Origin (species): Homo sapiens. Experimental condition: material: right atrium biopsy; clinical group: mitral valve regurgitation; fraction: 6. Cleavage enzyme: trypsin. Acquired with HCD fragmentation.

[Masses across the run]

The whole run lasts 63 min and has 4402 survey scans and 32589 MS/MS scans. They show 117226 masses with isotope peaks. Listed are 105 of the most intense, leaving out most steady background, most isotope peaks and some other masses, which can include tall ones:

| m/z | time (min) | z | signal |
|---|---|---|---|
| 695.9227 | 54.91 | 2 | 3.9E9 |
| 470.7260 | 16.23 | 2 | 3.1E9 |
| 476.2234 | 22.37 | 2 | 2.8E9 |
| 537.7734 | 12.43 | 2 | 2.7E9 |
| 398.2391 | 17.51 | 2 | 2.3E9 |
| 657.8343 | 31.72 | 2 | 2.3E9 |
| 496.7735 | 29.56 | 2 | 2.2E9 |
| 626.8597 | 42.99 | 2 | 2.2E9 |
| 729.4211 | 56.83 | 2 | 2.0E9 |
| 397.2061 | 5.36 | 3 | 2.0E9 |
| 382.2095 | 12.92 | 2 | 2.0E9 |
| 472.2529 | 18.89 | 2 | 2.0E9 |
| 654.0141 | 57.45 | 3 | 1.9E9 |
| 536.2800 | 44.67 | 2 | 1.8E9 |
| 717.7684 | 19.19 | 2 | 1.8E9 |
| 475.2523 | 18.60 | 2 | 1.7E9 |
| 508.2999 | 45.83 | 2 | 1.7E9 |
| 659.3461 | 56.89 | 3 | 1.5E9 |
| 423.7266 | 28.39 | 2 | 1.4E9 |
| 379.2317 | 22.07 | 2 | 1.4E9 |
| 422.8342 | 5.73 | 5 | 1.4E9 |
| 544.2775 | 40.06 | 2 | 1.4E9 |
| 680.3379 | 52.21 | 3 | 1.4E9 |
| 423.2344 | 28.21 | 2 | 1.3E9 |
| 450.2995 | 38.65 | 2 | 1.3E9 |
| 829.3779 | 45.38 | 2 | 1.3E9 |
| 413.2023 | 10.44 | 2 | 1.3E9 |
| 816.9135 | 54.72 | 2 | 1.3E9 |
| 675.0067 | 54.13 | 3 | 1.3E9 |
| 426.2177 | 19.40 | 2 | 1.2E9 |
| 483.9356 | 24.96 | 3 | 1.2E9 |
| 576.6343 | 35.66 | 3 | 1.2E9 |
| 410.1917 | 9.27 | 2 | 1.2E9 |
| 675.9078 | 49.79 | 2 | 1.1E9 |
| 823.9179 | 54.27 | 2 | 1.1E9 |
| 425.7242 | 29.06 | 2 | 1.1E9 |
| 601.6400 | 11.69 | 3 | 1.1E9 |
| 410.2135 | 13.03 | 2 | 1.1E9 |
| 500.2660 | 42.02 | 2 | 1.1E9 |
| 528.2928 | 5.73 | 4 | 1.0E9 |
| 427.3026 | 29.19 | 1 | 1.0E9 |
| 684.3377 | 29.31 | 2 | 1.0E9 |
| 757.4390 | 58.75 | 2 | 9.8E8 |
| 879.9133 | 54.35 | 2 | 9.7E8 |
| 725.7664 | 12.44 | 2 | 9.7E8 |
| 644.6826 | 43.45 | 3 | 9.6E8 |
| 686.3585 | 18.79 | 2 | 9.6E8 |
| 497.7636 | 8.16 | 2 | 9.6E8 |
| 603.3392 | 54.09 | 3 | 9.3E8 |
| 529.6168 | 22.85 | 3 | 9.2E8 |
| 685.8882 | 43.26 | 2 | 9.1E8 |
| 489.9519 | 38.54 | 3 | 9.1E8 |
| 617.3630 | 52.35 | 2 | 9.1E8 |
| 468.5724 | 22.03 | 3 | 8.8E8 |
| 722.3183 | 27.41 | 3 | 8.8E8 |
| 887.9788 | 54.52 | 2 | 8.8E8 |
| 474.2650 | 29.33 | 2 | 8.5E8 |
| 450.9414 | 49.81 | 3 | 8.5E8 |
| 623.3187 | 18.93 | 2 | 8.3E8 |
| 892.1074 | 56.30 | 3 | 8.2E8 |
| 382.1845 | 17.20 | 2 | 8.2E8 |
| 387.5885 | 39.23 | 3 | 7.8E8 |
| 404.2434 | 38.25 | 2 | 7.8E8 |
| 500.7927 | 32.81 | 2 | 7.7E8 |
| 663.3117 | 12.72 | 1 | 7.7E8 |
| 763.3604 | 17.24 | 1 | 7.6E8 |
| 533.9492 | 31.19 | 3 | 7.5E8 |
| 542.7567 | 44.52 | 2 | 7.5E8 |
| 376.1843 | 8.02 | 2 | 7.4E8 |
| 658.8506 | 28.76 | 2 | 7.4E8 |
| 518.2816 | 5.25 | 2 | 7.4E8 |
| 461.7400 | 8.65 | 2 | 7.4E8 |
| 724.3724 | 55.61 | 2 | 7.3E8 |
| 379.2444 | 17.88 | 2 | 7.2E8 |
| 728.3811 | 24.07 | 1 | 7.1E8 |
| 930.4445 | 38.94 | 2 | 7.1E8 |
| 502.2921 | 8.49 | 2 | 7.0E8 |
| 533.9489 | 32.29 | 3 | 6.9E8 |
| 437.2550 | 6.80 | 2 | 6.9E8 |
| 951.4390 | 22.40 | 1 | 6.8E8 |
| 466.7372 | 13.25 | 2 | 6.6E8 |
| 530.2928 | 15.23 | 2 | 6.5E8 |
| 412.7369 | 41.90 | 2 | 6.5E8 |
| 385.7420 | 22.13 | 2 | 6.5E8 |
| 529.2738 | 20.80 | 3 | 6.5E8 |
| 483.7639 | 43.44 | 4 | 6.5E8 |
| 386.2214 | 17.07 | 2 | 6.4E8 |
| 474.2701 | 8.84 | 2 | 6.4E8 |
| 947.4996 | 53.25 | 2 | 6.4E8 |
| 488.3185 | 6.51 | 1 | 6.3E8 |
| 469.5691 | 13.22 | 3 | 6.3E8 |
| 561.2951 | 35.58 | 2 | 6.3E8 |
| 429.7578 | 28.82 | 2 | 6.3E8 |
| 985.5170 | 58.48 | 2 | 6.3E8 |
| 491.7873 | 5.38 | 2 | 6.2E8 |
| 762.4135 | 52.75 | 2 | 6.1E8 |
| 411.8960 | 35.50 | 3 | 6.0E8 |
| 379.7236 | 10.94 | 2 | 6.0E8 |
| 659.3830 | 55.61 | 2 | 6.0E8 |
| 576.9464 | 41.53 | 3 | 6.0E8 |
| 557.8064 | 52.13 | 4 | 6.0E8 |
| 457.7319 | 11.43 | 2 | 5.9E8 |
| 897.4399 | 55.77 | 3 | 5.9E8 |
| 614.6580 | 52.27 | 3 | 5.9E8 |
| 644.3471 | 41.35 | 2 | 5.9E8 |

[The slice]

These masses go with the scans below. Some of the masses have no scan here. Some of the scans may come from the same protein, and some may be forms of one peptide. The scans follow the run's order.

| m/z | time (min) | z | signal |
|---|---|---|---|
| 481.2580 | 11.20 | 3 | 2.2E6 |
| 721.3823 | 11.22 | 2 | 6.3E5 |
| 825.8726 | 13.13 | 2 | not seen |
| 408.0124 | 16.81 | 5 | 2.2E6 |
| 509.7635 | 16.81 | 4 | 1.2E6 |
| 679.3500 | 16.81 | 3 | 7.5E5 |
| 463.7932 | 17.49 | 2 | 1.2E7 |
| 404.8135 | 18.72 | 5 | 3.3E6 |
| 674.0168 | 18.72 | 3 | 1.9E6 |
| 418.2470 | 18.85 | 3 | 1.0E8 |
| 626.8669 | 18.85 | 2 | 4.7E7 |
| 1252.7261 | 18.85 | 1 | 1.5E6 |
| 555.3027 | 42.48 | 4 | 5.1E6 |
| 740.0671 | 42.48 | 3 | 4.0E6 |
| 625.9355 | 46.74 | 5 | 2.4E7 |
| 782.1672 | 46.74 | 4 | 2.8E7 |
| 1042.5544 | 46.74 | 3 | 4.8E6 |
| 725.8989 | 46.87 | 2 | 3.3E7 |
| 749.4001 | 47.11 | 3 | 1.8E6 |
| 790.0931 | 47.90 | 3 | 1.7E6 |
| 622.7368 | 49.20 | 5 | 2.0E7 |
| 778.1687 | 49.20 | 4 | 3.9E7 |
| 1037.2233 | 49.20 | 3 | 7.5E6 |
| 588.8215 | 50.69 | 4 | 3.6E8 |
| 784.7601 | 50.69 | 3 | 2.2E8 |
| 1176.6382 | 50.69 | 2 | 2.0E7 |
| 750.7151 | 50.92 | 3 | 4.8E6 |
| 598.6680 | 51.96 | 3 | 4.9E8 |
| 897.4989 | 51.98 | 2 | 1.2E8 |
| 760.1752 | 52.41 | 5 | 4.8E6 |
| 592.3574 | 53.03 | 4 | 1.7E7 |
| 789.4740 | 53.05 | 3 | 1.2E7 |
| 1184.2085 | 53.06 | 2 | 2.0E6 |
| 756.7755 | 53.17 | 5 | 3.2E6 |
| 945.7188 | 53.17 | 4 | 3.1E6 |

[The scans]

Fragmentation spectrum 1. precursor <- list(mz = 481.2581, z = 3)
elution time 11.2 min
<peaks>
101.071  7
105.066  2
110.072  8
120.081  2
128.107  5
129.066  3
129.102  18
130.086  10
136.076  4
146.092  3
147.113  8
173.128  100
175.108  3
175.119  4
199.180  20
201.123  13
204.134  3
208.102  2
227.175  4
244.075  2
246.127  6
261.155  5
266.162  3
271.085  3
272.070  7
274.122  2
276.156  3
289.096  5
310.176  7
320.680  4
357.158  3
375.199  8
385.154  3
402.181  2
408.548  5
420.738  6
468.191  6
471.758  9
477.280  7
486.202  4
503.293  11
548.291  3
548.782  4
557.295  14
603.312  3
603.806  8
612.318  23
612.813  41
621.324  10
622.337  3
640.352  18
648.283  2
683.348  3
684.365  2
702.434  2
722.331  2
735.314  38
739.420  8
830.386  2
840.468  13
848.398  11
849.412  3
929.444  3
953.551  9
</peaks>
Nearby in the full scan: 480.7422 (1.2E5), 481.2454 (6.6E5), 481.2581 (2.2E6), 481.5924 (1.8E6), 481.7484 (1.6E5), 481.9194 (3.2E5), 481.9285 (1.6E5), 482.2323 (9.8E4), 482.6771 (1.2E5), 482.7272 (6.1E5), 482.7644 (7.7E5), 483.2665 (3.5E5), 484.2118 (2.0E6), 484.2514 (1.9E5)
Fragment matches: 147.11 y1 +K, 204.13 y2 +G, 261.16 y3 +G, 375.20 y4 +N, 503.29 y5 +K, 640.35 y6 +H, 320.68 y6^2, 739.42 y7 +V, 840.47 y8 +T, 420.74 y8^2, 953.55 y9 +L, 477.28 y9^2, 557.30 y10^2 +C[Carbamidomethyl], 621.32 y11^2 +Q, 201.12 b2 +SI, 129.10 y1-H2O, 130.09 y1-NH3, 548.29 y10-H2O^2, 548.78 y10-NH3^2, 612.32 y11-H2O^2, 612.81 y11-NH3^2, 173.13 a2, 246.13 internal C[Carbamidomethyl]L-CO, 266.16 internal HK, 274.12 internal C[Carbamidomethyl]L, 289.10 internal QC[Carbamidomethyl], 402.18 internal IQC[Carbamidomethyl], 101.07 Q immonium, 110.07 H immonium
Interpretation: SIQC[Carbamidomethyl]LTVHKNGGK
Probability: 0.99

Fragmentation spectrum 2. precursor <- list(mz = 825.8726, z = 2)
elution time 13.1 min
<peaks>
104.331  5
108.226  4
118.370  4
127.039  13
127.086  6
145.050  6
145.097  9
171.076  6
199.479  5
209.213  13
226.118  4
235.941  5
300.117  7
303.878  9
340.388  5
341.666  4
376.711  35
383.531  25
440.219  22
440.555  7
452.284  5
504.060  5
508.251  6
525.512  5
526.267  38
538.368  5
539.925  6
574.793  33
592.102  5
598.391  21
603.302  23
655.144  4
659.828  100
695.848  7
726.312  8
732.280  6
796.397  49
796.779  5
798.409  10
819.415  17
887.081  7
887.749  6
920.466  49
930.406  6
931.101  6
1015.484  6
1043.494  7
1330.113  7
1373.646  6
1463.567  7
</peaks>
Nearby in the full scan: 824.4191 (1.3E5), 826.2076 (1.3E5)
Fragment matches: no assignments
Interpretation: unknown

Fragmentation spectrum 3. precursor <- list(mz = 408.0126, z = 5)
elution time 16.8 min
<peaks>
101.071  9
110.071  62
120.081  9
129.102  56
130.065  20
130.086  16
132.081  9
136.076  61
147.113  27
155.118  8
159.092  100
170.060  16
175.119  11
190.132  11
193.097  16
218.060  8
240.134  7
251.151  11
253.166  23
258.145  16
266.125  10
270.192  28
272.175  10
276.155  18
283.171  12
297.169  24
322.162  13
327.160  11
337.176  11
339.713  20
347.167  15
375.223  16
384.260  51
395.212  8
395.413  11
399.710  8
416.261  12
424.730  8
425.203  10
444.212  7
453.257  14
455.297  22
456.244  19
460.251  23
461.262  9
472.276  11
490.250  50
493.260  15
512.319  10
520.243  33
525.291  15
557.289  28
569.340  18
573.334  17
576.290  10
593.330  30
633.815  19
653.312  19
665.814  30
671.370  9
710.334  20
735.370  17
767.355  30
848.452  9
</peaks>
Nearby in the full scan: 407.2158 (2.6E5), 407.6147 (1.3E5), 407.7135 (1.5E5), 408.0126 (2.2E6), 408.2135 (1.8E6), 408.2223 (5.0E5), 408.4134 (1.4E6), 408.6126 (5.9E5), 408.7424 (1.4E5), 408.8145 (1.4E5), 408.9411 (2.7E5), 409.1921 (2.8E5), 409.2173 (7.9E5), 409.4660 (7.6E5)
Fragment matches: 147.11 y1 +K, 276.16 y2 +E, 520.24 y4 +PM[Oxidation], 735.37 y6 +SK, 848.45 y7 +L, 424.73 y7^2, 493.26 y8^2 +H, 557.29 y10^2 +GA, 425.20 y11^3 +C[Carbamidomethyl], 665.81 y12^2 +G, 444.21 y12^3, 270.19 b2 +IR, 593.33 b4 +HW, 297.17 b4^2, 129.10 y1-H2O, 130.09 y1-NH3, 258.15 y2-H2O, 456.24 y4-CH4SO, 671.37 y6-CH4SO, 461.26 y8-CH4SO^2, 525.29 y10-CH4SO^2, 633.82 y12-CH4SO^2, 253.17 b2-NH3, 395.21 precursor-CH4SO^5, 266.13 internal GAH, 110.07 H immonium, 159.09 W immonium, 395.41 precursor-CH4SO^5 13C
Interpretation: IRHWIGC[Carbamidomethyl]GAHLSKPM[Oxidation]EK
Probability: 0.99
Probably mixed in: KALAAGGYDVEK/3 at m/z 407.89, with 375.22 y3, 384.26 b4, 455.30 b5, 490.25 y4, 512.32 b6, 569.34 b7, 653.31 y5, 710.33 y6, 767.36 y7

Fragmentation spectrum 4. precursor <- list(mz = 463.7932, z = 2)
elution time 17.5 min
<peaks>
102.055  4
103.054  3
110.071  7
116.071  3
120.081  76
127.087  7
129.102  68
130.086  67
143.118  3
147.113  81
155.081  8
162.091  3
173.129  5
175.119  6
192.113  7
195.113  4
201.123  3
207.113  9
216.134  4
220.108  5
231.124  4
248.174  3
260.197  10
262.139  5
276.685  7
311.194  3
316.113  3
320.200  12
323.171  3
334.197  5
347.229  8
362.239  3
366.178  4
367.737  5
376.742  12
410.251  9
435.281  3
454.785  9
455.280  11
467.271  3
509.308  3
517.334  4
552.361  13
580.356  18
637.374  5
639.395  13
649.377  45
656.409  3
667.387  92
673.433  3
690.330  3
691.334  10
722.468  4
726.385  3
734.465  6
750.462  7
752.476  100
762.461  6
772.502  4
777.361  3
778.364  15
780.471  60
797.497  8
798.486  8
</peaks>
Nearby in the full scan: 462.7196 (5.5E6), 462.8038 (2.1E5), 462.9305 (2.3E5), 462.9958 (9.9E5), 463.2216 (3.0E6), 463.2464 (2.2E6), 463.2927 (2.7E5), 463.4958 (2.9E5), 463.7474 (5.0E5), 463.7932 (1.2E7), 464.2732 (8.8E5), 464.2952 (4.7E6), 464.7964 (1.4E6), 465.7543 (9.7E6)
Fragment matches: 147.11 y1 +K, 260.20 y2 +I, 347.23 y3 +S, 517.33 y5 +GI, 673.43 y6 +R, 772.50 y7 +V, 435.28 y8^2 +P, 155.08 b2 +GP, 410.25 b4 +VR, 467.27 b5 +G, 580.36 b6 +I, 667.39 b7 +S, 334.20 b7^2, 780.47 b8 +I, 129.10 y1-H2O, 130.09 y1-NH3, 656.41 y6-NH3, 649.38 b7-H2O, 762.46 b8-H2O, 127.09 a2, 552.36 a6, 639.40 a7, 752.48 a8, 454.79 precursor-H2O^2, 455.28 precursor-NH3^2, 173.13 internal IS-CO, 201.12 internal IS
Interpretation: GPVRGISIK
Probability: 0.99

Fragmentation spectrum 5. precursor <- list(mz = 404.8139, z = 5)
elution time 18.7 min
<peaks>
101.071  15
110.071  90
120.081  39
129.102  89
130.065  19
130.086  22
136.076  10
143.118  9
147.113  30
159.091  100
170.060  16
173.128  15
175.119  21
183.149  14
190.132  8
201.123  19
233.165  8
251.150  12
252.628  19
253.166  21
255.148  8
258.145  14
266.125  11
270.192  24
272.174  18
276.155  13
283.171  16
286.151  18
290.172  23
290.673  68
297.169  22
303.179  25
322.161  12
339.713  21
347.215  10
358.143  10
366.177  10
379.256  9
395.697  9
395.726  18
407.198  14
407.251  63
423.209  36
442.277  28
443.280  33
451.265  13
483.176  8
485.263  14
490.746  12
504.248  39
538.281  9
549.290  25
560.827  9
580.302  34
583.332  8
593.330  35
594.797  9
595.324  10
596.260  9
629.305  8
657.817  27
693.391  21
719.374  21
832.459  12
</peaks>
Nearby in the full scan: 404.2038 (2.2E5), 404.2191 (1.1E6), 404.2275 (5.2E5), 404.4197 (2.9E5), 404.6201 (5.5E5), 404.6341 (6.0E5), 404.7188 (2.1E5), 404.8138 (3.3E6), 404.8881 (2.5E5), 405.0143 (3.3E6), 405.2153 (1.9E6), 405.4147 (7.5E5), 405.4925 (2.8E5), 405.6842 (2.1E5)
Compared with scan 3, this peptide measures about 15.99 Da lighter. Shared peaks include that scan's b2, b4, b4^2, y1 and y2. Shifted by that mass, divided by the ion's charge: scan 3's y4 to 504.25, y6 to 719.37, y7 to 832.46, y8^2 to 485.26, y10^2 to 549.29.
Fragment matches: 147.11 y1 +K, 276.16 y2 +E, 407.20 y3 +M, 504.25 y4 +P, 252.63 y4^2, 719.37 y6 +SK, 832.46 y7 +L, 485.26 y8^2 +H, 549.29 y10^2 +GA, 629.31 y11^2 +C[Carbamidomethyl], 657.82 y12^2 +G, 270.19 b2 +IR, 407.25 b3 +H, 593.33 b4 +W, 297.17 b4^2, 255.15 b6^3 +IG, 490.75 b8^2 +C[Carbamidomethyl]G, 594.80 b10^2 +AH, 129.10 y1-H2O, 130.09 y1-NH3, 258.15 y2-H2O, 253.17 b2-NH3, 379.26 a3, 173.13 internal LS-CO, 201.12 internal LS, 251.15 internal HL, 266.13 internal GAH, 358.14 internal PME, 110.07 H immonium, 159.09 W immonium
Interpretation: IRHWIGC[Carbamidomethyl]GAHLSKPMEK
Probability: 0.99

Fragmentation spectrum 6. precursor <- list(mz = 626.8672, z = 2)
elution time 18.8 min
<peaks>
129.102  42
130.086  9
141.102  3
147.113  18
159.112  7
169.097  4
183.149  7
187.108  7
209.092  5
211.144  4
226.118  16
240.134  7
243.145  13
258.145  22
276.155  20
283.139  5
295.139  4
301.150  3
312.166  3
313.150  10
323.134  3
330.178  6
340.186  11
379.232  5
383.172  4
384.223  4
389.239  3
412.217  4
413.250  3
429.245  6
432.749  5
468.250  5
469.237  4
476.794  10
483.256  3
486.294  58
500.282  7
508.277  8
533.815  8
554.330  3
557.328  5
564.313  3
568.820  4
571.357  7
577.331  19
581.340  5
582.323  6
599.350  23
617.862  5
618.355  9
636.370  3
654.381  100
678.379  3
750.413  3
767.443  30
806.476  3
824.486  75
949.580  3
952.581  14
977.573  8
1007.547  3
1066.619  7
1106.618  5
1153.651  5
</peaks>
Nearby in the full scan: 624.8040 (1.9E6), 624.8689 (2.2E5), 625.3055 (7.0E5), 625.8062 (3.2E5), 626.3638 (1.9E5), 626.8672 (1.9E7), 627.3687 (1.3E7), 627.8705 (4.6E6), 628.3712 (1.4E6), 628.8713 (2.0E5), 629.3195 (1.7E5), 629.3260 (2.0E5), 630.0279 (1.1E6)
Fragment matches: 147.11 y1 +K, 276.16 y2 +E, 389.24 y3 +I, 486.29 y4 +P, 557.33 y5 +A, 654.38 y6 +P, 824.49 y8 +GL, 952.58 y9 +K, 476.79 y9^2, 1066.62 y10 +N, 533.82 y10^2, 1153.65 y11 +S, 577.33 y11^2, 187.11 b2 +VS, 301.15 b3 +N, 429.25 b4 +K, 599.35 b6 +GL, 767.44 b8 +PA, 384.22 b8^2, 432.75 b9^2 +P, 977.57 b10 +I, 1106.62 b11 +E, 129.10 y1-H2O, 130.09 y1-NH3, 258.15 y2-H2O, 636.37 y6-H2O, 806.48 y8-H2O, 568.82 y11-NH3^2, 169.10 b2-H2O, 283.14 b3-H2O, 412.22 b4-NH3, 469.24 b5-NH3, 581.34 b6-H2O, 582.32 b6-NH3, 750.41 b8-NH3, 159.11 a2, 571.36 a6, 949.58 a10, 617.86 precursor-H2O^2, 618.36 precursor-NH3^2, 183.15 internal LP-CO, 211.14 internal LP, 243.15 internal NK, 312.17 internal SNK-H2O, 330.18 internal SNK, 340.19 internal PIE, 379.23 internal LPAP, 413.25 internal NKGL, 508.28 internal PAPIE
Interpretation: VSNKGLPAPIEK
Probability: 0.99

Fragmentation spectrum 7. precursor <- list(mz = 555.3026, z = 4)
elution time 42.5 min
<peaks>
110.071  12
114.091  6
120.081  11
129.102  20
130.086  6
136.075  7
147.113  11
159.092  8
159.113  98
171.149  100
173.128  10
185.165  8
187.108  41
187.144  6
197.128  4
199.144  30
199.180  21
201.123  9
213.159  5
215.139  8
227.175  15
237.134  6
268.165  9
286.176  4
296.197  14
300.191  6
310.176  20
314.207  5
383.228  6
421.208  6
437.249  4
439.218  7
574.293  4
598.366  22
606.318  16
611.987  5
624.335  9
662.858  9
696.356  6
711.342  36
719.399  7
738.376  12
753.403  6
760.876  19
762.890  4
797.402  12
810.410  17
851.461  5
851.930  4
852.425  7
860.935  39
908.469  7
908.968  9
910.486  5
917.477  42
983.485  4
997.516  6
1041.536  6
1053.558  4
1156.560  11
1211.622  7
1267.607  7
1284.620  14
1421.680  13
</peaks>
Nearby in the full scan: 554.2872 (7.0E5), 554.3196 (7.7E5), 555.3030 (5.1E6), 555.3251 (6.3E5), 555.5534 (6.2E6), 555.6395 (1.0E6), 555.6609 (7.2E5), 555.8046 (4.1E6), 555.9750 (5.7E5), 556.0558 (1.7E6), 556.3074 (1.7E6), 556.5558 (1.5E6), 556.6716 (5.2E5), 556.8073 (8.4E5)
Fragment matches: 147.11 y1 +K, 310.18 y2 +Y, 439.22 y3 +E, 624.34 y5 +GK, 738.38 y6 +N, 851.46 y7 +L, 1041.54 y8 +W[Trp->Kynurenin], 1156.56 y9 +D, 1284.62 y10 +Q, 1421.68 y11 +H, 711.34 y11^2, 760.88 y12^2 +V, 810.41 y13^2 +V, 860.94 y14^2 +T, 574.29 y14^3, 917.48 y15^2 +L, 611.99 y15^3, 199.14 b2 +VV, 286.18 b3 +S, 129.10 y1-H2O, 130.09 y1-NH3, 421.21 y3-H2O, 606.32 y5-H2O, 851.93 y14-H2O^2, 852.43 y14-NH3^2, 908.47 y15-H2O^2, 908.97 y15-NH3^2, 268.17 b3-H2O, 171.15 a2, 159.11 internal VS-CO, 173.13 internal TV-CO, 185.17 internal VL-CO, 187.11 internal VS, 187.14 internal LT-CO, 197.13 internal LT-H2O, 201.12 internal TV, 213.16 internal VL, 215.14 internal LT, 237.13 internal VH, 296.20 internal VLT-H2O, 300.19 internal SVL, 314.21 internal VLT, 437.25 internal TVVH, 110.07 H immonium, 136.08 Y immonium, 159.09 W immonium
Interpretation: VVSVLTVVHQDW[Trp->Kynurenin]LNGKEYK
Probability: 0.90

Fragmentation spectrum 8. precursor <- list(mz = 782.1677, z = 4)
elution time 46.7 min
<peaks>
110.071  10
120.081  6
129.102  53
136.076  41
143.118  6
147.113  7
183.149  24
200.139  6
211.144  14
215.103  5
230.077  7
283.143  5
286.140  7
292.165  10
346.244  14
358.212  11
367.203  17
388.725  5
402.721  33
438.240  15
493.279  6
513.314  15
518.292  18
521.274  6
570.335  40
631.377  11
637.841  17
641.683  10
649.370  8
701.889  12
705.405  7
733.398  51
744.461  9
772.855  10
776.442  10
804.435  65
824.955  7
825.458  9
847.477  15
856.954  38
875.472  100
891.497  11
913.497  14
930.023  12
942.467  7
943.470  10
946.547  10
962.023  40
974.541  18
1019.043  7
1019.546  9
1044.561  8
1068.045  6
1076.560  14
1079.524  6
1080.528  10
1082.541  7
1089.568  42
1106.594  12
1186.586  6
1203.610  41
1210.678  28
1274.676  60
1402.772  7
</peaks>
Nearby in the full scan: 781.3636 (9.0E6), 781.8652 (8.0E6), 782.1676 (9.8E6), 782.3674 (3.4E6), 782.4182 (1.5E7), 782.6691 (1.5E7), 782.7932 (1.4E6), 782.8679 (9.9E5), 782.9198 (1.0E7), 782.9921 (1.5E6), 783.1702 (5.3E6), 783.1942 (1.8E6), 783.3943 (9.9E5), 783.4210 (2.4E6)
Fragment matches: 147.11 y1 +K, 346.24 y3 +AK, 518.29 y5 +GD, 631.38 y6 +L, 744.46 y7 +L, 891.50 y8 +M[Oxidation], 1274.68 y12, 637.84 y12^2, 1402.77 y13 +K, 701.89 y13^2, 856.95 y15^2 +FY, 913.50 y16^2 +I, 962.02 y17^2 +P, 641.68 y17^3, 1019.04 y18^2 +N, 1076.56 y19^2 +D, 513.31 b5, 570.34 b6 +G, 733.40 b7 +Y, 367.20 b7^2, 804.44 b8 +A, 402.72 b8^2, 875.47 b9 +A, 438.24 b9^2, 974.54 b10 +V, 1089.57 b11 +D, 1203.61 b12 +N, 129.10 y1-H2O, 1210.68 y12-CH4SO, 824.96 y15-CH4SO^2, 930.02 y17-CH4SO^2, 1044.56 y19-CH4SO^2, 1068.05 y19-NH3^2, 1186.59 b12-NH3, 705.41 a7, 776.44 a8, 847.48 a9, 946.55 a10, 183.15 internal PI-CO, 200.14 internal AK, 211.14 internal PI, 215.10 internal VD, 230.08 internal DN, 286.14 internal AVD, 292.17 internal YK, 358.21 internal PIF, 521.27 internal PIFY, 649.37 internal PIFYK, 120.08 F immonium, 136.08 Y immonium, 825.46 y15-CH4SO^2 13C, 1019.55 y18^2 13C
Interpretation: RSLGVGYAAVDNPIFYKPNTAM[Oxidation]LLGDAKK
Probability: 0.99

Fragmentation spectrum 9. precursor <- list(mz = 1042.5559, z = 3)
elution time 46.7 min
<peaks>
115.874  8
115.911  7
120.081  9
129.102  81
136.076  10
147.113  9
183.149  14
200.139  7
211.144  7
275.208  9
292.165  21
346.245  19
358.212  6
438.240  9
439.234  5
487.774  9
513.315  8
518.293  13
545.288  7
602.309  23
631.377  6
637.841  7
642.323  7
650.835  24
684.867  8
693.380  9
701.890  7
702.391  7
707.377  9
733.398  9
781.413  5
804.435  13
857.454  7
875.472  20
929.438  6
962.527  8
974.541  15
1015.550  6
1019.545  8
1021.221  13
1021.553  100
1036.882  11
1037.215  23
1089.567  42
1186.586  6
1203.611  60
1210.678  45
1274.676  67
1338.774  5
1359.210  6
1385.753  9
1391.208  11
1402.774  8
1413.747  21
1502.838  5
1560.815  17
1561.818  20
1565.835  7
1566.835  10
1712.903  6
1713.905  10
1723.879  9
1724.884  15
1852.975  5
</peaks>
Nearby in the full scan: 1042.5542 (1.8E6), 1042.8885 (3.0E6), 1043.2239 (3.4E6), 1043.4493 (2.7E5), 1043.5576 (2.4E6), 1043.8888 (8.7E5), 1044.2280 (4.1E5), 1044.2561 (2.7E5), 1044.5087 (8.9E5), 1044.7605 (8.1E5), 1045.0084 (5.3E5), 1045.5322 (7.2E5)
Same neutral mass as scan 8, in a different charge state and at about the same time. The peaks in common include that scan's y1, y3, y5, y6, y12, y12^2, y13 and y13^2.
Fragment matches: 147.11 y1 +K, 275.21 y2 +K, 346.25 y3 +A, 518.29 y5 +GD, 631.38 y6 +L, 962.53 y9 +AM[Oxidation]L, 1274.68 y12 +PNT, 637.84 y12^2, 1402.77 y13 +K, 701.89 y13^2, 1565.84 y14 +Y, 1712.90 y15 +F, 513.32 b5, 733.40 b7 +GY, 804.44 b8 +A, 875.47 b9 +A, 438.24 b9^2, 974.54 b10 +V, 487.77 b10^2, 1089.57 b11 +D, 545.29 b11^2, 1203.61 b12 +N, 602.31 b12^2, 650.84 b13^2 +P, 1413.75 b14 +I, 707.38 b14^2, 1560.82 b15 +F, 1723.88 b16 +Y, 129.10 y1-H2O, 1210.68 y12-CH4SO, 1338.77 y13-CH4SO, 1385.75 y13-NH3, 693.38 y13-NH3^2, 857.45 b9-H2O, 1186.59 b12-NH3, 642.32 b13-NH3^2, 1021.22 precursor-CH4SO^3, 1036.88 precursor-NH3^3, 183.15 internal PI-CO, 200.14 internal AK, 211.14 internal PI, 292.17 internal YK, 358.21 internal PIF, 439.23 internal FYK, 120.08 F immonium, 136.08 Y immonium, 702.39 y13^2 13C, 1037.22 precursor-NH3^3 13C, 1561.82 b15 13C, 1566.84 y14 13C, 1713.91 y15 13C, 1724.88 b16 13C
Interpretation: RSLGVGYAAVDNPIFYKPNTAM[Oxidation]LLGDAKK
Probability: 0.99

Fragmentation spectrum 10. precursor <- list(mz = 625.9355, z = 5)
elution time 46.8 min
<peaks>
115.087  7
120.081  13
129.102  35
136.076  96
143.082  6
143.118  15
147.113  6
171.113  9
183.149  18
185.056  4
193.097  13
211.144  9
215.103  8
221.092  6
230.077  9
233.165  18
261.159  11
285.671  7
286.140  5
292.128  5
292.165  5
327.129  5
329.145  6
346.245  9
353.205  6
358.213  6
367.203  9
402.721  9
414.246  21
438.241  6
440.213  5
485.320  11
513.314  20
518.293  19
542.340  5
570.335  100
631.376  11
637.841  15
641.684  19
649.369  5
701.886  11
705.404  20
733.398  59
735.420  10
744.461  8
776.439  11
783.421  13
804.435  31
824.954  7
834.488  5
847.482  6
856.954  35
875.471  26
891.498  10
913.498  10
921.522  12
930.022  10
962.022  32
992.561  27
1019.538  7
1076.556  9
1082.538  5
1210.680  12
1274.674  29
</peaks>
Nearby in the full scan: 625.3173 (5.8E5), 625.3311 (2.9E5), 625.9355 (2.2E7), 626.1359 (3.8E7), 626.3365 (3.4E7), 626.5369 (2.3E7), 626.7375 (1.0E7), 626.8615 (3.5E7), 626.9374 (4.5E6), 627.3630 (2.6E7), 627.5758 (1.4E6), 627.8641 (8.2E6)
The same neutral mass as scan 8, in a different charge state and at about the same time. Shared peaks include scan 8's y12, y12^2, y13^2, y15^2, y16^2, y17^2, y17^3 and y19^2.
Fragment matches: 147.11 y1 +K, 346.25 y3 +AK, 518.29 y5 +GD, 631.38 y6 +L, 744.46 y7 +L, 891.50 y8 +M[Oxidation], 1274.67 y12, 637.84 y12^2, 701.89 y13^2 +K, 783.42 y14^2 +Y, 856.95 y15^2 +F, 913.50 y16^2 +I, 962.02 y17^2 +P, 641.68 y17^3, 1076.56 y19^2 +DN, 414.25 b4, 513.31 b5 +V, 570.34 b6 +G, 285.67 b6^2, 733.40 b7 +Y, 367.20 b7^2, 804.44 b8 +A, 402.72 b8^2, 875.47 b9 +A, 438.24 b9^2, 129.10 y1-H2O, 1210.68 y12-CH4SO, 824.95 y15-CH4SO^2, 930.02 y17-CH4SO^2, 485.32 a5, 542.34 a6, 705.40 a7, 776.44 a8, 847.48 a9, 115.09 internal AA-CO, 143.08 internal AA, 143.12 internal LG-CO, 171.11 internal LG, 183.15 internal PI-CO, 193.10 internal GY-CO, 211.14 internal PI, 215.10 internal VD, 221.09 internal GY, 230.08 internal DN, 286.14 internal AVD, 292.13 internal GYA, 292.17 internal YK, 327.13 internal DNP, 329.15 internal VDN, 358.21 internal PIF, 440.21 internal DNPI, 649.37 internal PIFYK, 120.08 F immonium, 136.08 Y immonium
Interpretation: RSLGVGYAAVDNPIFYKPNTAM[Oxidation]LLGDAKK
Probability: 0.99
Probably mixed in: FLASVSTVLTSK/2 at m/z 626.86, with 261.16 b2, 735.42 y7, 834.49 y8, 921.52 y9, 992.56 y10

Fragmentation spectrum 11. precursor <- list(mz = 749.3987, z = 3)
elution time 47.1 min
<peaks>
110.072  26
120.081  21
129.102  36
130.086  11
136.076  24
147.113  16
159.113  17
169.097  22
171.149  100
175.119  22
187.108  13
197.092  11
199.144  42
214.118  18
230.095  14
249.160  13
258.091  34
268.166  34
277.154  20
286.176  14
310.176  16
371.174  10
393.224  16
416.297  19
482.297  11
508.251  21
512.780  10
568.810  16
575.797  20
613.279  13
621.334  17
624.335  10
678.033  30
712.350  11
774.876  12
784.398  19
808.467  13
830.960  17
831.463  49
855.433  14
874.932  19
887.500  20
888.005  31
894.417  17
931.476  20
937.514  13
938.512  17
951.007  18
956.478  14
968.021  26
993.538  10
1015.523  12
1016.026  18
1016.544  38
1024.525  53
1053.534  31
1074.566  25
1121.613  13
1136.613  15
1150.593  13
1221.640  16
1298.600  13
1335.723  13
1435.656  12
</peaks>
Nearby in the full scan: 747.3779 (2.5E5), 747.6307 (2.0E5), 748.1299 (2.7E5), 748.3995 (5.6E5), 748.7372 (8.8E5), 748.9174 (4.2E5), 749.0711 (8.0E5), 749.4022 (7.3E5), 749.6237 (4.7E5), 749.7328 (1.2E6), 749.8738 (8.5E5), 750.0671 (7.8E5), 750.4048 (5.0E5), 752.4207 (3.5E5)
Fragment matches: 147.11 y1 +K, 310.18 y2 +Y, 624.34 y5 +GKE, 774.88 y12^2, 874.93 y14^2 +TV, 931.48 y15^2 +L, 1024.53 y17^2 +SV, 199.14 b2 +VV, 286.18 b3 +S, 129.10 y1-H2O, 130.09 y1-NH3, 1015.52 y17-H2O^2, 268.17 b3-H2O, 171.15 a2, 110.07 H immonium, 136.08 Y immonium, 1016.03 y17-H2O^2 13C
Interpretation: VVSVLTVVHQDW[Dioxidation]LNGKEYK
Probability: 0.35

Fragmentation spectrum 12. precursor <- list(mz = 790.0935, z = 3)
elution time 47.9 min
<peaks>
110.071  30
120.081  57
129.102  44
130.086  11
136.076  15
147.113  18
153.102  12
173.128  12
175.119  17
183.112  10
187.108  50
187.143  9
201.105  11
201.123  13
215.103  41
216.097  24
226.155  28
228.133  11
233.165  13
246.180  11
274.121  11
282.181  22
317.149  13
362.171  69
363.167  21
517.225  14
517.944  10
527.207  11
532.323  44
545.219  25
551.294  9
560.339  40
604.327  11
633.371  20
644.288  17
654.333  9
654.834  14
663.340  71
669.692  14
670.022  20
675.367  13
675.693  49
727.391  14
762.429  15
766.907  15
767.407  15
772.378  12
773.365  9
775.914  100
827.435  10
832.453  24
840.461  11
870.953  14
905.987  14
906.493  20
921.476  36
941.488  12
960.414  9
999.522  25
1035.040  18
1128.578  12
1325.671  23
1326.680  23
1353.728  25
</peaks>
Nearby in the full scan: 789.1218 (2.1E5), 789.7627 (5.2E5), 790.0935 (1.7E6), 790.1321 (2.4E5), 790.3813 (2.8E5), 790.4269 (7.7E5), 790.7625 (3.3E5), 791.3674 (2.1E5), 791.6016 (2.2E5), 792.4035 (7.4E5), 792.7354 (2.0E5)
Fragment matches: 147.11 y1 +K, 1353.73 y12, 827.44 y15^2 +SNV, 921.48 y17^2 +TS, 999.52 y19^2 +GV, 1035.04 y20^2 +A, 201.12 b2 +IS, 129.10 y1-H2O, 130.09 y1-NH3, 183.11 b2-H2O, 282.18 b3-H2O, 173.13 a2, 110.07 H immonium, 136.08 Y immonium
Interpretation: ISVAGVTSSNVGYLAHAIH[Oxidation]QVTK
Probability: 0.20
Also possible: ISVAGVTSSNVGYLAH[Oxidation]AIHQVTK (confidence 0.15)

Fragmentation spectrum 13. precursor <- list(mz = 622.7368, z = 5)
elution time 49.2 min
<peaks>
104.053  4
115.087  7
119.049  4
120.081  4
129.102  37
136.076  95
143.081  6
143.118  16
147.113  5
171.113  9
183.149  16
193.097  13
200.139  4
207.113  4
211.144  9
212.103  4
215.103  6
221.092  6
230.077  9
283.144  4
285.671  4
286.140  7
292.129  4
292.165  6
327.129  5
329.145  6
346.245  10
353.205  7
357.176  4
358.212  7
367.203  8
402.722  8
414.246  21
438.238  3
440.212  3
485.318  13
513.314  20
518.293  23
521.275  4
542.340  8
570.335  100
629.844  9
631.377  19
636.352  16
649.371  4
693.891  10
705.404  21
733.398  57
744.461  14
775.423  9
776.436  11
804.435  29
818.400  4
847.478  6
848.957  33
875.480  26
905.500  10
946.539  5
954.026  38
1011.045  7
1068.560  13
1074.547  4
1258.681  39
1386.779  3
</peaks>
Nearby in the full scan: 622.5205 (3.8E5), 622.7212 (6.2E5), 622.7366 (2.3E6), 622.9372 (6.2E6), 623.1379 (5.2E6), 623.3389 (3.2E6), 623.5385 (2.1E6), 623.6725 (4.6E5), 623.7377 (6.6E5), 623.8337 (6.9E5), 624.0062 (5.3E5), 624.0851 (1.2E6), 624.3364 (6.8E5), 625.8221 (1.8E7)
Against scan 10, the neutral mass is about 15.99 Da lighter. The peaks in common include that scan's b8^2, b9, b9^2, y1, y3, y5, y6 and y7. Shifted by that mass, divided by the ion's charge: that scan's y12 to 1258.68, y12^2 to 629.84, y13^2 to 693.89, y14^2 to 775.42, y15^2 to 848.96.
Fragment matches: 147.11 y1 +K, 346.25 y3 +AK, 518.29 y5 +GD, 631.38 y6 +L, 744.46 y7 +L, 946.54 y9 +AM, 1258.68 y12 +PNT, 629.84 y12^2, 1386.78 y13 +K, 693.89 y13^2, 775.42 y14^2 +Y, 848.96 y15^2 +F, 905.50 y16^2 +I, 954.03 y17^2 +P, 636.35 y17^3, 1011.05 y18^2 +N, 1068.56 y19^2 +D, 414.25 b4, 513.31 b5 +V, 570.34 b6 +G, 285.67 b6^2, 733.40 b7 +Y, 367.20 b7^2, 804.44 b8 +A, 402.72 b8^2, 875.48 b9 +A, 438.24 b9^2, 129.10 y1-H2O, 485.32 a5, 542.34 a6, 705.40 a7, 776.44 a8, 847.48 a9, 115.09 internal AA-CO, 143.08 internal AA, 143.12 internal LG-CO, 171.11 internal LG, 183.15 internal PI-CO, 193.10 internal GY-CO, 200.14 internal AK, 211.14 internal PI, 212.10 internal NP, 215.10 internal VD, 221.09 internal GY, 230.08 internal DN, 286.14 internal AVD, 292.13 internal GYA, 292.17 internal YK, 327.13 internal DNP, 329.15 internal VDN, 357.18 internal AAVD, 358.21 internal PIF, 440.21 internal DNPI, 521.28 internal PIFY, 649.37 internal PIFYK, 104.05 M immonium, 120.08 F immonium, 136.08 Y immonium
Interpretation: RSLGVGYAAVDNPIFYKPNTAMLLGDAKK
Probability: 0.99

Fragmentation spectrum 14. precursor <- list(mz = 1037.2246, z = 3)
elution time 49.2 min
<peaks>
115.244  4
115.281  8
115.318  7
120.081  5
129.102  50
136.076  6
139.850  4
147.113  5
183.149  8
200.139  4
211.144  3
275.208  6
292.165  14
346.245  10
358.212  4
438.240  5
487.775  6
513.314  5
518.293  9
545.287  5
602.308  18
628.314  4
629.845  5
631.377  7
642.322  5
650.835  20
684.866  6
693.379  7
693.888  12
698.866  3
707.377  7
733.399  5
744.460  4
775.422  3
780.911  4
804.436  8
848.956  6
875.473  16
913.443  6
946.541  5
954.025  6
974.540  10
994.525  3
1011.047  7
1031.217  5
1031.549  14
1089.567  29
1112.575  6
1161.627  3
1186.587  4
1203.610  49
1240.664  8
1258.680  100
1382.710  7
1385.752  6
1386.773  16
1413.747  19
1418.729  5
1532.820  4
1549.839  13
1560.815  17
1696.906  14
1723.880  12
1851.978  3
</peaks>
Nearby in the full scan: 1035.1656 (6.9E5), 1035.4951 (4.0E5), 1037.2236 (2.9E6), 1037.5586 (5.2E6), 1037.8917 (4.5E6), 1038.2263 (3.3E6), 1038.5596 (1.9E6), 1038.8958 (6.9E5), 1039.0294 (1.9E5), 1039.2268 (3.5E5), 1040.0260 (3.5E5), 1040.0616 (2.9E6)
The same neutral mass as scan 13, in a different charge state and at about the same time. The peaks in common include scan 13's y12, y12^2, y13, y13^2, y14^2, y15^2, y17^2 and y18^2.
Fragment matches: 147.11 y1 +K, 275.21 y2 +K, 346.25 y3 +A, 518.29 y5 +GD, 631.38 y6 +L, 744.46 y7 +L, 946.54 y9 +AM, 1161.63 y11 +NT, 1258.68 y12 +P, 629.85 y12^2, 1386.77 y13 +K, 693.89 y13^2, 1549.84 y14 +Y, 775.42 y14^2, 1696.91 y15 +F, 848.96 y15^2, 954.03 y17^2 +PI, 1011.05 y18^2 +N, 513.31 b5, 733.40 b7 +GY, 804.44 b8 +A, 875.47 b9 +A, 438.24 b9^2, 974.54 b10 +V, 487.78 b10^2, 1089.57 b11 +D, 545.29 b11^2, 1203.61 b12 +N, 602.31 b12^2, 650.84 b13^2 +P, 1413.75 b14 +I, 707.38 b14^2, 1560.82 b15 +F, 780.91 b15^2, 1723.88 b16 +Y, 1851.98 b17 +K, 1382.71 b26^2, 129.10 y1-H2O, 1240.66 y12-H2O, 1532.82 y14-NH3, 1186.59 b12-NH3, 642.32 b13-NH3^2, 698.87 b14-NH3^2, 1385.75 a14, 1031.22 precursor-H2O^3, 1031.55 precursor-NH3^3, 183.15 internal PI-CO, 200.14 internal AK, 211.14 internal PI, 292.17 internal YK, 358.21 internal PIF, 628.31 internal PNTAML, 120.08 F immonium, 136.08 Y immonium
Interpretation: RSLGVGYAAVDNPIFYKPNTAMLLGDAKK
Probability: 0.99

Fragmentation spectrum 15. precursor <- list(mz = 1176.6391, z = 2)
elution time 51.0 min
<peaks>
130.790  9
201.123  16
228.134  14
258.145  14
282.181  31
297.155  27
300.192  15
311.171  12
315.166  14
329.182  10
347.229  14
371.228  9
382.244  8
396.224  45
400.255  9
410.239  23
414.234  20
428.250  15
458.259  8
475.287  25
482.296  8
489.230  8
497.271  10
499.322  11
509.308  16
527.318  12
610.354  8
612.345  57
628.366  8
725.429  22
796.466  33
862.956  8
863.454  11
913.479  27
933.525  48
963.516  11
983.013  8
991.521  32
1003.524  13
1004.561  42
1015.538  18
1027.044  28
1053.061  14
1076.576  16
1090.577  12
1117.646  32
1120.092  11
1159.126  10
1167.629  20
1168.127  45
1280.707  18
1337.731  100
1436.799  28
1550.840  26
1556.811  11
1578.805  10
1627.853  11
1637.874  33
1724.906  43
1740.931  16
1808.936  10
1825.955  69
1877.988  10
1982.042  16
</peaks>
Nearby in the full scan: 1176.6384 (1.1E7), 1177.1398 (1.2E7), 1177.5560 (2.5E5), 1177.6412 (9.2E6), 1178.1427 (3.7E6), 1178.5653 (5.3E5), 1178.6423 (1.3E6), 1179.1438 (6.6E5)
Fragment matches: 347.23 y3 +VTK, 475.29 y4 +Q, 612.35 y5 +H, 725.43 y6 +I, 796.47 y7 +A, 933.53 y8 +H, 1004.56 y9 +A, 1117.65 y10 +L, 1280.71 y11 +Y, 1337.73 y12 +G, 1436.80 y13 +V, 1550.84 y14 +N, 1637.87 y15 +S, 1724.91 y16 +S, 862.96 y16^2, 1825.96 y17 +T, 913.48 y17^2, 1982.04 y19 +GV, 991.52 y19^2, 1027.04 y20^2 +A, 1076.58 y21^2 +V, 1120.09 y22^2 +S, 201.12 b2 +IS, 300.19 b3 +V, 371.23 b4 +A, 428.25 b5 +G, 527.32 b6 +V, 628.37 b7 +T, 1015.54 b11, 1556.81 b16, 1627.85 b17 +A, 1740.93 b18 +I, 1877.99 b19 +H, 1003.52 b20^2 +Q, 1053.06 b21^2 +V, 458.26 y4-NH3, 1808.94 y17-NH3, 983.01 y19-NH3^2, 282.18 b3-H2O, 410.24 b5-H2O, 509.31 b6-H2O, 610.35 b7-H2O, 400.26 a5, 499.32 a6, 1167.63 precursor-H2O^2, 1168.13 precursor-NH3^2, 228.13 internal QV, 258.15 internal SVA, 311.17 internal QVT-H2O, 315.17 internal SVAG, 329.18 internal QVT, 863.45 y16^2 13C
Interpretation: ISVAGVTSSNVGYLAHAIHQVTK
Probability: 0.99

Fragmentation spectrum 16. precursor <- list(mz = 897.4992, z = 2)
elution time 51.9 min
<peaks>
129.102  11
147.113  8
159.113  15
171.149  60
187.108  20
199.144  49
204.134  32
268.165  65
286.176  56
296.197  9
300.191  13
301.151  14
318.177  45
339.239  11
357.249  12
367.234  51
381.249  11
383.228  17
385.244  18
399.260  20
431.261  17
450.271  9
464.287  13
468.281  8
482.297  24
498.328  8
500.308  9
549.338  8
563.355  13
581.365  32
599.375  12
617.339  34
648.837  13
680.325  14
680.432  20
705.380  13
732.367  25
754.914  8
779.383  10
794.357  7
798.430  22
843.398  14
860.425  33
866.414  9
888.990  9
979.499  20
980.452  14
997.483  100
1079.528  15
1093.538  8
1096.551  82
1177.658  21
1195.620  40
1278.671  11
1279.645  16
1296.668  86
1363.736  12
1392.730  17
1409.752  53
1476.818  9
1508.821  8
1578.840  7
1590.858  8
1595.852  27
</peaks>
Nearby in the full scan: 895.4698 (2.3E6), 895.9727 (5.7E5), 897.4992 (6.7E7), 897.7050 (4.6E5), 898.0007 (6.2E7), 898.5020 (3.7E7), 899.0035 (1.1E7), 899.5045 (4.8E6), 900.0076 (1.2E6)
Compared with scan 7, the neutral mass is about 424.20 Da lighter. Recurring here: that scan's b2, b3 and y1. Shifted by that mass, divided by the ion's charge: scan 7's y8 to 617.34 (y5 here), y9 to 732.37 (y6 here), y10 to 860.43 (y7 here), y11 to 997.48 (y8 here), y14^2 to 648.84 (y11^2 here).
Fragment matches: 147.11 y1 +K, 204.13 y2 +G, 318.18 y3 +N, 431.26 y4 +L, 617.34 y5 +W, 732.37 y6 +D, 860.43 y7 +Q, 997.48 y8 +H, 1096.55 y9 +V, 1195.62 y10 +V, 1296.67 y11 +T, 648.84 y11^2, 1409.75 y12 +L, 705.38 y12^2, 1508.82 y13 +V, 754.91 y13^2, 1595.85 y14 +S, 798.43 y14^2, 199.14 b2 +VV, 286.18 b3 +S, 385.24 b4 +V, 498.33 b5 +L, 599.38 b6 +T, 1177.66 b11, 1363.74 b12 +W, 1476.82 b13 +L, 1590.86 b14 +N, 129.10 y1-H2O, 187.11 y2-NH3, 301.15 y3-NH3, 843.40 y7-NH3, 980.45 y8-NH3, 1079.53 y9-NH3, 1279.65 y11-NH3, 1392.73 y12-NH3, 268.17 b3-H2O, 367.23 b4-H2O, 581.37 b6-H2O, 680.43 b7-H2O, 171.15 a2, 357.25 a4, 888.99 precursor-NH3^2, 300.19 internal SVL, 399.26 internal VSVL
Interpretation: VVSVLTVVHQDWLNGK
Probability: 0.99

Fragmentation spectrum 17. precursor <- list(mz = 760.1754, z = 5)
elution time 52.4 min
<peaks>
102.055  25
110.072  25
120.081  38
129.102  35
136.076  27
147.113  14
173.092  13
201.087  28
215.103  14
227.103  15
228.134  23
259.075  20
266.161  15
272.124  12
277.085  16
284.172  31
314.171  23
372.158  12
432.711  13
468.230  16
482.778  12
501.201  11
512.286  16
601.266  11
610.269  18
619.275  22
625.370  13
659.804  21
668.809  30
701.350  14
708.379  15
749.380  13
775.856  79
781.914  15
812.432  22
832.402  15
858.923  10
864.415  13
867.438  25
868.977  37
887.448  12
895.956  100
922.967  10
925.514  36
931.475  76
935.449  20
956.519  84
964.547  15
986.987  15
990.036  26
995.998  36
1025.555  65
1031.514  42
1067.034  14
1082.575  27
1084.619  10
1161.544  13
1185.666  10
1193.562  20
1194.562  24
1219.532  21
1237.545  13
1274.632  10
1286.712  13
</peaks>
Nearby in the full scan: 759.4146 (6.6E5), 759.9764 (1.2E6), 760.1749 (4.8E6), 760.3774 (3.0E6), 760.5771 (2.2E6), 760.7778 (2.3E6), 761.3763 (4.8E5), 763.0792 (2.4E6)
Fragment matches: 147.11 y1 +K, 284.17 y2 +H, 956.52 y8, 1084.62 y9 +K, 1185.67 y10 +T, 1286.71 y11 +T, 708.38 y12^2 +E, 781.91 y13^2 +F, 867.44 y15^2 +GN, 895.96 y16^2 +G, 931.48 y17^2 +A, 996.00 y18^2 +E, 1031.51 y19^2 +A, 1067.03 y20^2 +A, 749.38 y21^3 +L, 277.09 b2 +EM[Oxidation], 1237.55 b11, 619.28 b11^2, 668.81 b12^2 +V, 775.86 b14^2 +VD, 832.40 b15^2 +L, 129.10 y1-H2O, 266.16 y2-H2O, 887.45 y16-NH3^2, 922.97 y17-NH3^2, 986.99 y18-H2O^2, 259.08 b2-H2O, 372.16 b3-H2O, 501.20 b4-H2O, 1219.53 b11-H2O, 610.27 b11-H2O^2, 659.80 b12-H2O^2, 102.06 a1, 173.09 internal AE-CO, 201.09 internal AE, 215.10 internal VD, 272.12 internal AAE, 314.17 internal VVD, 110.07 H immonium, 120.08 F immonium, 136.08 Y immonium
Interpretation: EM[Oxidation]IESMKEGSVVVDLAAEAGGNFETTKPGELYIHK via the M+1 peak
Probability: 0.99

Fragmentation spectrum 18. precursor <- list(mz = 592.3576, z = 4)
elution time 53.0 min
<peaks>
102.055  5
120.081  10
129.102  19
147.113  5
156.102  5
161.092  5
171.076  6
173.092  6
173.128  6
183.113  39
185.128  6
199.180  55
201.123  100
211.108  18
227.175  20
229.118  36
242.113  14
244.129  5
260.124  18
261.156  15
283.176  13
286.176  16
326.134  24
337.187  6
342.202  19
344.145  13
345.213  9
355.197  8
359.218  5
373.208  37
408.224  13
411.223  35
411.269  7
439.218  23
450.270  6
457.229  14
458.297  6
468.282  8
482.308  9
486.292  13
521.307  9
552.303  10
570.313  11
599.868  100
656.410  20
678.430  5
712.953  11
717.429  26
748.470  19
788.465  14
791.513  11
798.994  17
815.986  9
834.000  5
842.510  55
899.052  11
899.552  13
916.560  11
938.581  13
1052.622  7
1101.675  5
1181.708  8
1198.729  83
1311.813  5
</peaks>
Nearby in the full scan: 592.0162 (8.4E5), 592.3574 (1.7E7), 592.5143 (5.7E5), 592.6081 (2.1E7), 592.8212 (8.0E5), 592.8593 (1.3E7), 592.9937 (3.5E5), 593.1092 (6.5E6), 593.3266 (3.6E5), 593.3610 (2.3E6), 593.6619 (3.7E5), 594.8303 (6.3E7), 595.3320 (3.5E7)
Fragment matches: 147.11 y1 +K, 261.16 y2 +N, 408.22 y3 +F, 521.31 y4 +L, 717.43 y6 +PV, 359.22 y6^2, 788.47 y7 +A, 916.56 y8 +K, 1101.68 y10 +GK, 1198.73 y11 +P, 599.87 y11^2, 1311.81 y12 +I, 656.41 y12^2, 712.95 y13^2 +L, 748.47 y14^2 +A, 798.99 y15^2 +T, 842.51 y16^2 +S, 899.05 y17^2 +I, 229.12 b2 +EV, 344.15 b3 +D, 457.23 b4 +I, 570.31 b5 +L, 129.10 y1-H2O, 244.13 y2-NH3, 450.27 y8-NH3^2, 1181.71 y11-NH3, 834.00 y16-NH3^2, 211.11 b2-H2O, 326.13 b3-H2O, 439.22 b4-H2O, 552.30 b5-H2O, 102.06 a1, 201.12 a2, 173.09 internal TA, 185.13 internal AL, 199.18 internal IL-CO, 227.18 internal IL, 242.11 internal STA-H2O, 260.12 internal STA, 283.18 internal PGK, 286.18 internal TAL, 342.20 internal DIL, 373.21 internal ISTA, 411.27 internal PGKK, 482.31 internal PGKKA, 120.08 F immonium, 899.55 y17^2 13C
Interpretation: EVDILISTALIPGKKAPVLFNK
Probability: 0.99

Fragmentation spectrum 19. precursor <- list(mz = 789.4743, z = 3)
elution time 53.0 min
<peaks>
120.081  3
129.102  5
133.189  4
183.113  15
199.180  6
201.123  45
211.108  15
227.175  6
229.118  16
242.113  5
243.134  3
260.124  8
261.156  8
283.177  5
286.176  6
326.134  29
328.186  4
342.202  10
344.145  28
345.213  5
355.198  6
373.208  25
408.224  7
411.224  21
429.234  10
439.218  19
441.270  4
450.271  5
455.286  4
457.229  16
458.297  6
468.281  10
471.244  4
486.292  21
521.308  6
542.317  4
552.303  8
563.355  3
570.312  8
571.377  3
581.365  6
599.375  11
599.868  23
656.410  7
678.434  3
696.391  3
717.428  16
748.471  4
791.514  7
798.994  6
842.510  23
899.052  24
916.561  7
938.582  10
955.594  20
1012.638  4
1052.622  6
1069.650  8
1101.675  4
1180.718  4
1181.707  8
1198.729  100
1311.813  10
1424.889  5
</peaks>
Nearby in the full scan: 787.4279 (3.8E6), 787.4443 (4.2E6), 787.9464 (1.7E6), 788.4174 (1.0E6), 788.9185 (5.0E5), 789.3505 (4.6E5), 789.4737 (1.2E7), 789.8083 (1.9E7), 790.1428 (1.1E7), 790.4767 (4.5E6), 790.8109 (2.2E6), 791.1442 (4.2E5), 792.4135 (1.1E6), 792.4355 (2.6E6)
Same neutral mass as scan 18, at another charge and at about the same time. The peaks in common include scan 18's y11, y11^2, y12, y12^2, y14^2, y15^2, y16^2 and y17^2.
Fragment matches: 261.16 y2 +NK, 408.22 y3 +F, 521.31 y4 +L, 717.43 y6 +PV, 916.56 y8 +KA, 1101.68 y10 +GK, 1198.73 y11 +P, 599.87 y11^2, 1311.81 y12 +I, 656.41 y12^2, 1424.89 y13 +L, 748.47 y14^2 +A, 798.99 y15^2 +T, 842.51 y16^2 +S, 899.05 y17^2 +I, 955.59 y18^2 +L, 1069.65 y20^2 +DI, 229.12 b2 +EV, 344.15 b3 +D, 457.23 b4 +I, 570.31 b5 +L, 129.10 y1-H2O, 450.27 y8-NH3^2, 1181.71 y11-NH3, 211.11 b2-H2O, 326.13 b3-H2O, 439.22 b4-H2O, 552.30 b5-H2O, 201.12 a2, 429.23 a4, 542.32 a5, 199.18 internal IL-CO, 227.18 internal IL, 242.11 internal STA-H2O, 260.12 internal STA, 283.18 internal PGK, 286.18 internal TAL, 328.19 internal VDI, 342.20 internal DIL, 373.21 internal ISTA, 441.27 internal VDIL, 455.29 internal DILI, 120.08 F immonium
Interpretation: EVDILISTALIPGKKAPVLFNK
Probability: 0.99

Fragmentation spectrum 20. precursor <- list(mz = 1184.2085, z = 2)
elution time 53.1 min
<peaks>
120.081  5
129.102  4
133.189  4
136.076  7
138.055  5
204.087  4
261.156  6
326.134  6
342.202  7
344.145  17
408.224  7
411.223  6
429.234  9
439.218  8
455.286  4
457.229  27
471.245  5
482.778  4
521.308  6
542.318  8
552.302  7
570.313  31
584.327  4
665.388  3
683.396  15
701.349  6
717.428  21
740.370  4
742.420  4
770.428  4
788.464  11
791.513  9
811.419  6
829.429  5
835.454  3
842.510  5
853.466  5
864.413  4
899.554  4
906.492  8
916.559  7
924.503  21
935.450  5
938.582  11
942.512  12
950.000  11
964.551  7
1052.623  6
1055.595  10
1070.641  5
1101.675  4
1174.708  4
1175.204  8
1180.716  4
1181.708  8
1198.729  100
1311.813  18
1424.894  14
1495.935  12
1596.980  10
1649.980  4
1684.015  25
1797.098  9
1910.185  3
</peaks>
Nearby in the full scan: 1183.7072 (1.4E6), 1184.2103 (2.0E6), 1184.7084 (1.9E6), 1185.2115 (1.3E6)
Fragment matches: 261.16 y2 +NK, 408.22 y3 +F, 521.31 y4 +L, 717.43 y6 +PV, 788.46 y7 +A, 916.56 y8 +K, 1101.68 y10 +GK, 1198.73 y11 +P, 1311.81 y12 +I, 1424.89 y13 +L, 1495.94 y14 +A, 1596.98 y15 +T, 1684.02 y16 +S, 842.51 y16^2, 1797.10 y17 +I, 1910.19 y18 +L, 344.15 b3 +EVD, 457.23 b4 +I, 570.31 b5 +L, 683.40 b6 +I, 770.43 b7 +S, 942.51 b9 +TA, 1055.60 b10 +L, 1649.98 b16, 129.10 y1-H2O, 1181.71 y11-NH3, 326.13 b3-H2O, 439.22 b4-H2O, 552.30 b5-H2O, 665.39 b6-H2O, 853.47 b8-H2O, 924.50 b9-H2O, 429.23 a4, 542.32 a5, 1174.71 precursor-H2O^2, 342.20 internal DIL, 455.29 internal DILI, 120.08 F immonium, 1175.20 precursor-H2O^2 13C
Interpretation: EVDILISTALIPGKKAPVLFNK via the M+1 peak
Probability: 0.99

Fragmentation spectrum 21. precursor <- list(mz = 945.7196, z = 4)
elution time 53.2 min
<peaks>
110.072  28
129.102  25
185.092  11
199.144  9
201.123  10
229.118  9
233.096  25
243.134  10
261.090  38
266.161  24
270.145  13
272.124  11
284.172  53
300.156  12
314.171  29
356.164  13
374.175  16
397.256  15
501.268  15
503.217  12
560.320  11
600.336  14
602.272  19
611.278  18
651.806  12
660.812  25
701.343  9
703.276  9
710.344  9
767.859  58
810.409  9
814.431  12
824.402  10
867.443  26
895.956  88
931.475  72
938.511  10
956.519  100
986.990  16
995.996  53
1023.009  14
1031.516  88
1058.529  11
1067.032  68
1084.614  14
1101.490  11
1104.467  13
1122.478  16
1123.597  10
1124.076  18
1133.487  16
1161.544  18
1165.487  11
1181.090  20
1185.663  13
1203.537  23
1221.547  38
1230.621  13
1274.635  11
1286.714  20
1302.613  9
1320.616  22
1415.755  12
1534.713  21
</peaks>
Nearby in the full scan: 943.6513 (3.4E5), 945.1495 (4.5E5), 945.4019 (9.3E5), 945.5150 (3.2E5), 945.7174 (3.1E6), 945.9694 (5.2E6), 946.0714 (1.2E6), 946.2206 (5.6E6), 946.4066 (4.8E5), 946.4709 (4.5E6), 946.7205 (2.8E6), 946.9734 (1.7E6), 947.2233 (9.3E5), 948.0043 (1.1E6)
Fragment matches: 284.17 y2 +HK, 397.26 y3 +I, 560.32 y4 +Y, 956.52 y8, 1084.61 y9 +K, 1185.66 y10 +T, 1286.71 y11 +T, 1415.76 y12 +E, 867.44 y15^2 +GNF, 895.96 y16^2 +G, 931.48 y17^2 +A, 996.00 y18^2 +E, 1031.52 y19^2 +A, 1067.03 y20^2 +A, 1181.09 y22^2 +DL, 1230.62 y23^2 +V, 261.09 b2 +EM, 374.18 b3 +I, 503.22 b4 +E, 1122.48 b10, 1221.55 b11 +V, 611.28 b11^2, 1320.62 b12 +V, 660.81 b12^2, 710.34 b13^2 +V, 1534.71 b14 +D, 767.86 b14^2, 824.40 b15^2 +L, 129.10 y1-H2O, 266.16 y2-H2O, 938.51 y8-H2O, 986.99 y18-H2O^2, 1023.01 y19-NH3^2, 1058.53 y20-NH3^2, 356.16 b3-H2O, 703.28 b6-H2O, 1104.47 b10-H2O, 1203.54 b11-H2O, 602.27 b11-H2O^2, 1302.61 b12-H2O, 651.81 b12-H2O^2, 701.34 b13-H2O^2, 233.10 a2, 199.14 internal VV, 201.12 internal DL-CO, 229.12 internal DL, 243.13 internal IE, 272.12 internal AAE, 300.16 internal DLA, 314.17 internal VVD, 110.07 H immonium
Interpretation: EMIESMKEGSVVVDLAAEAGGNFETTKPGELYIHK
Probability: 0.99

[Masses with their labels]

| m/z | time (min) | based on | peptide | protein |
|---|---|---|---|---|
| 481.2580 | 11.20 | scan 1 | SIQC[Carbamidomethyl]LTVHKNGGK | WDR1 |
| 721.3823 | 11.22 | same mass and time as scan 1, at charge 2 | SIQC[Carbamidomethyl]LTVHKNGGK | WDR1 |
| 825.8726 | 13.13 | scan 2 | unlabelled | - |
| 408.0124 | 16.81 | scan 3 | IRHWIGC[Carbamidomethyl]GAHLSKPM[Oxidation]EK | MRPS16 |
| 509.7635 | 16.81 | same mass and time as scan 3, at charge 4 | IRHWIGC[Carbamidomethyl]GAHLSKPM[Oxidation]EK | MRPS16 |
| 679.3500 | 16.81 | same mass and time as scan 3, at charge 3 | IRHWIGC[Carbamidomethyl]GAHLSKPM[Oxidation]EK | MRPS16 |
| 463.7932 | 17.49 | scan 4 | GPVRGISIK | RPS17 |
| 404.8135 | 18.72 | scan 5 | IRHWIGC[Carbamidomethyl]GAHLSKPMEK | MRPS16 |
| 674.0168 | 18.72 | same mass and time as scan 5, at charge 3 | IRHWIGC[Carbamidomethyl]GAHLSKPMEK | MRPS16 |
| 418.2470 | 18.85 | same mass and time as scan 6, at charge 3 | VSNKGLPAPIEK | IGHG2 |
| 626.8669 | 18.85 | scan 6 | VSNKGLPAPIEK | IGHG2 |
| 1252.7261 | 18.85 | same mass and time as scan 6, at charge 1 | VSNKGLPAPIEK | IGHG2 |
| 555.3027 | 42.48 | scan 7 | VVSVLTVVHQDW[Trp->Kynurenin]LNGKEYK | IGHG2 |
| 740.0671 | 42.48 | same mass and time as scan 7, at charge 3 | VVSVLTVVHQDW[Trp->Kynurenin]LNGKEYK | IGHG2 |
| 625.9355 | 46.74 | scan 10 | RSLGVGYAAVDNPIFYKPNTAM[Oxidation]LLGDAKK | NNT |
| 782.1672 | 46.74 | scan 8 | RSLGVGYAAVDNPIFYKPNTAM[Oxidation]LLGDAKK | NNT |
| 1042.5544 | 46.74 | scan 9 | RSLGVGYAAVDNPIFYKPNTAM[Oxidation]LLGDAKK | NNT |
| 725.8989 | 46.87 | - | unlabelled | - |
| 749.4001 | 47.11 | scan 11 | VVSVLTVVHQDW[Dioxidation]LNGKEYK (only a guess) | IGHG2, if the peptide is right |
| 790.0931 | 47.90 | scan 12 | ISVAGVTSSNVGYLAHAIH[Oxidation]QVTK (only a guess) | GOT2, if the peptide is right |
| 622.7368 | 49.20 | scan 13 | RSLGVGYAAVDNPIFYKPNTAMLLGDAKK | NNT |
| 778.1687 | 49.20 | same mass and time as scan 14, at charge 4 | RSLGVGYAAVDNPIFYKPNTAMLLGDAKK | NNT |
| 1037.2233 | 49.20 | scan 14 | RSLGVGYAAVDNPIFYKPNTAMLLGDAKK | NNT |
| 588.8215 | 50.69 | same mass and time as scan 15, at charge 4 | ISVAGVTSSNVGYLAHAIHQVTK | GOT2 |
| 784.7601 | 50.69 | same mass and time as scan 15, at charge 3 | ISVAGVTSSNVGYLAHAIHQVTK | GOT2 |
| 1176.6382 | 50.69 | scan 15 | ISVAGVTSSNVGYLAHAIHQVTK | GOT2 |
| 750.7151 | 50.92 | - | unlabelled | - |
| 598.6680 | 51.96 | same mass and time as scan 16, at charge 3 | VVSVLTVVHQDWLNGK | IGHG2 |
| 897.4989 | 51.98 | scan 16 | VVSVLTVVHQDWLNGK | IGHG2 |
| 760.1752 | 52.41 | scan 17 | EM[Oxidation]IESMKEGSVVVDLAAEAGGNFETTKPGELYIHK via the M+1 peak | NNT |
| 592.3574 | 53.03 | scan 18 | EVDILISTALIPGKKAPVLFNK | NNT |
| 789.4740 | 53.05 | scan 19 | EVDILISTALIPGKKAPVLFNK | NNT |
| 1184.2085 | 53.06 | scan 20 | EVDILISTALIPGKKAPVLFNK via the M+1 peak | NNT |
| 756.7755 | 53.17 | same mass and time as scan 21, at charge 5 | EMIESMKEGSVVVDLAAEAGGNFETTKPGELYIHK | NNT |
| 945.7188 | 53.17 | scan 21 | EMIESMKEGSVVVDLAAEAGGNFETTKPGELYIHK | NNT |

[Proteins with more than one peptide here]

- Scans 6, 7 and 16: 3 peptides of Immunoglobulin heavy constant gamma 2 (IGHG2, P01859). These scans cover residues 181-199 and 202-213 of its 395 residues. Scan 11 may belong here too.
- Scans 8, 9, 10, 13, 14, 17, 18, 19, 20 and 21: 3 peptides of NAD(P) transhydrogenase, mitochondrial (NNT, Q13423). These scans cover residues 310-366 and 1043-1071 of its 1086 residues.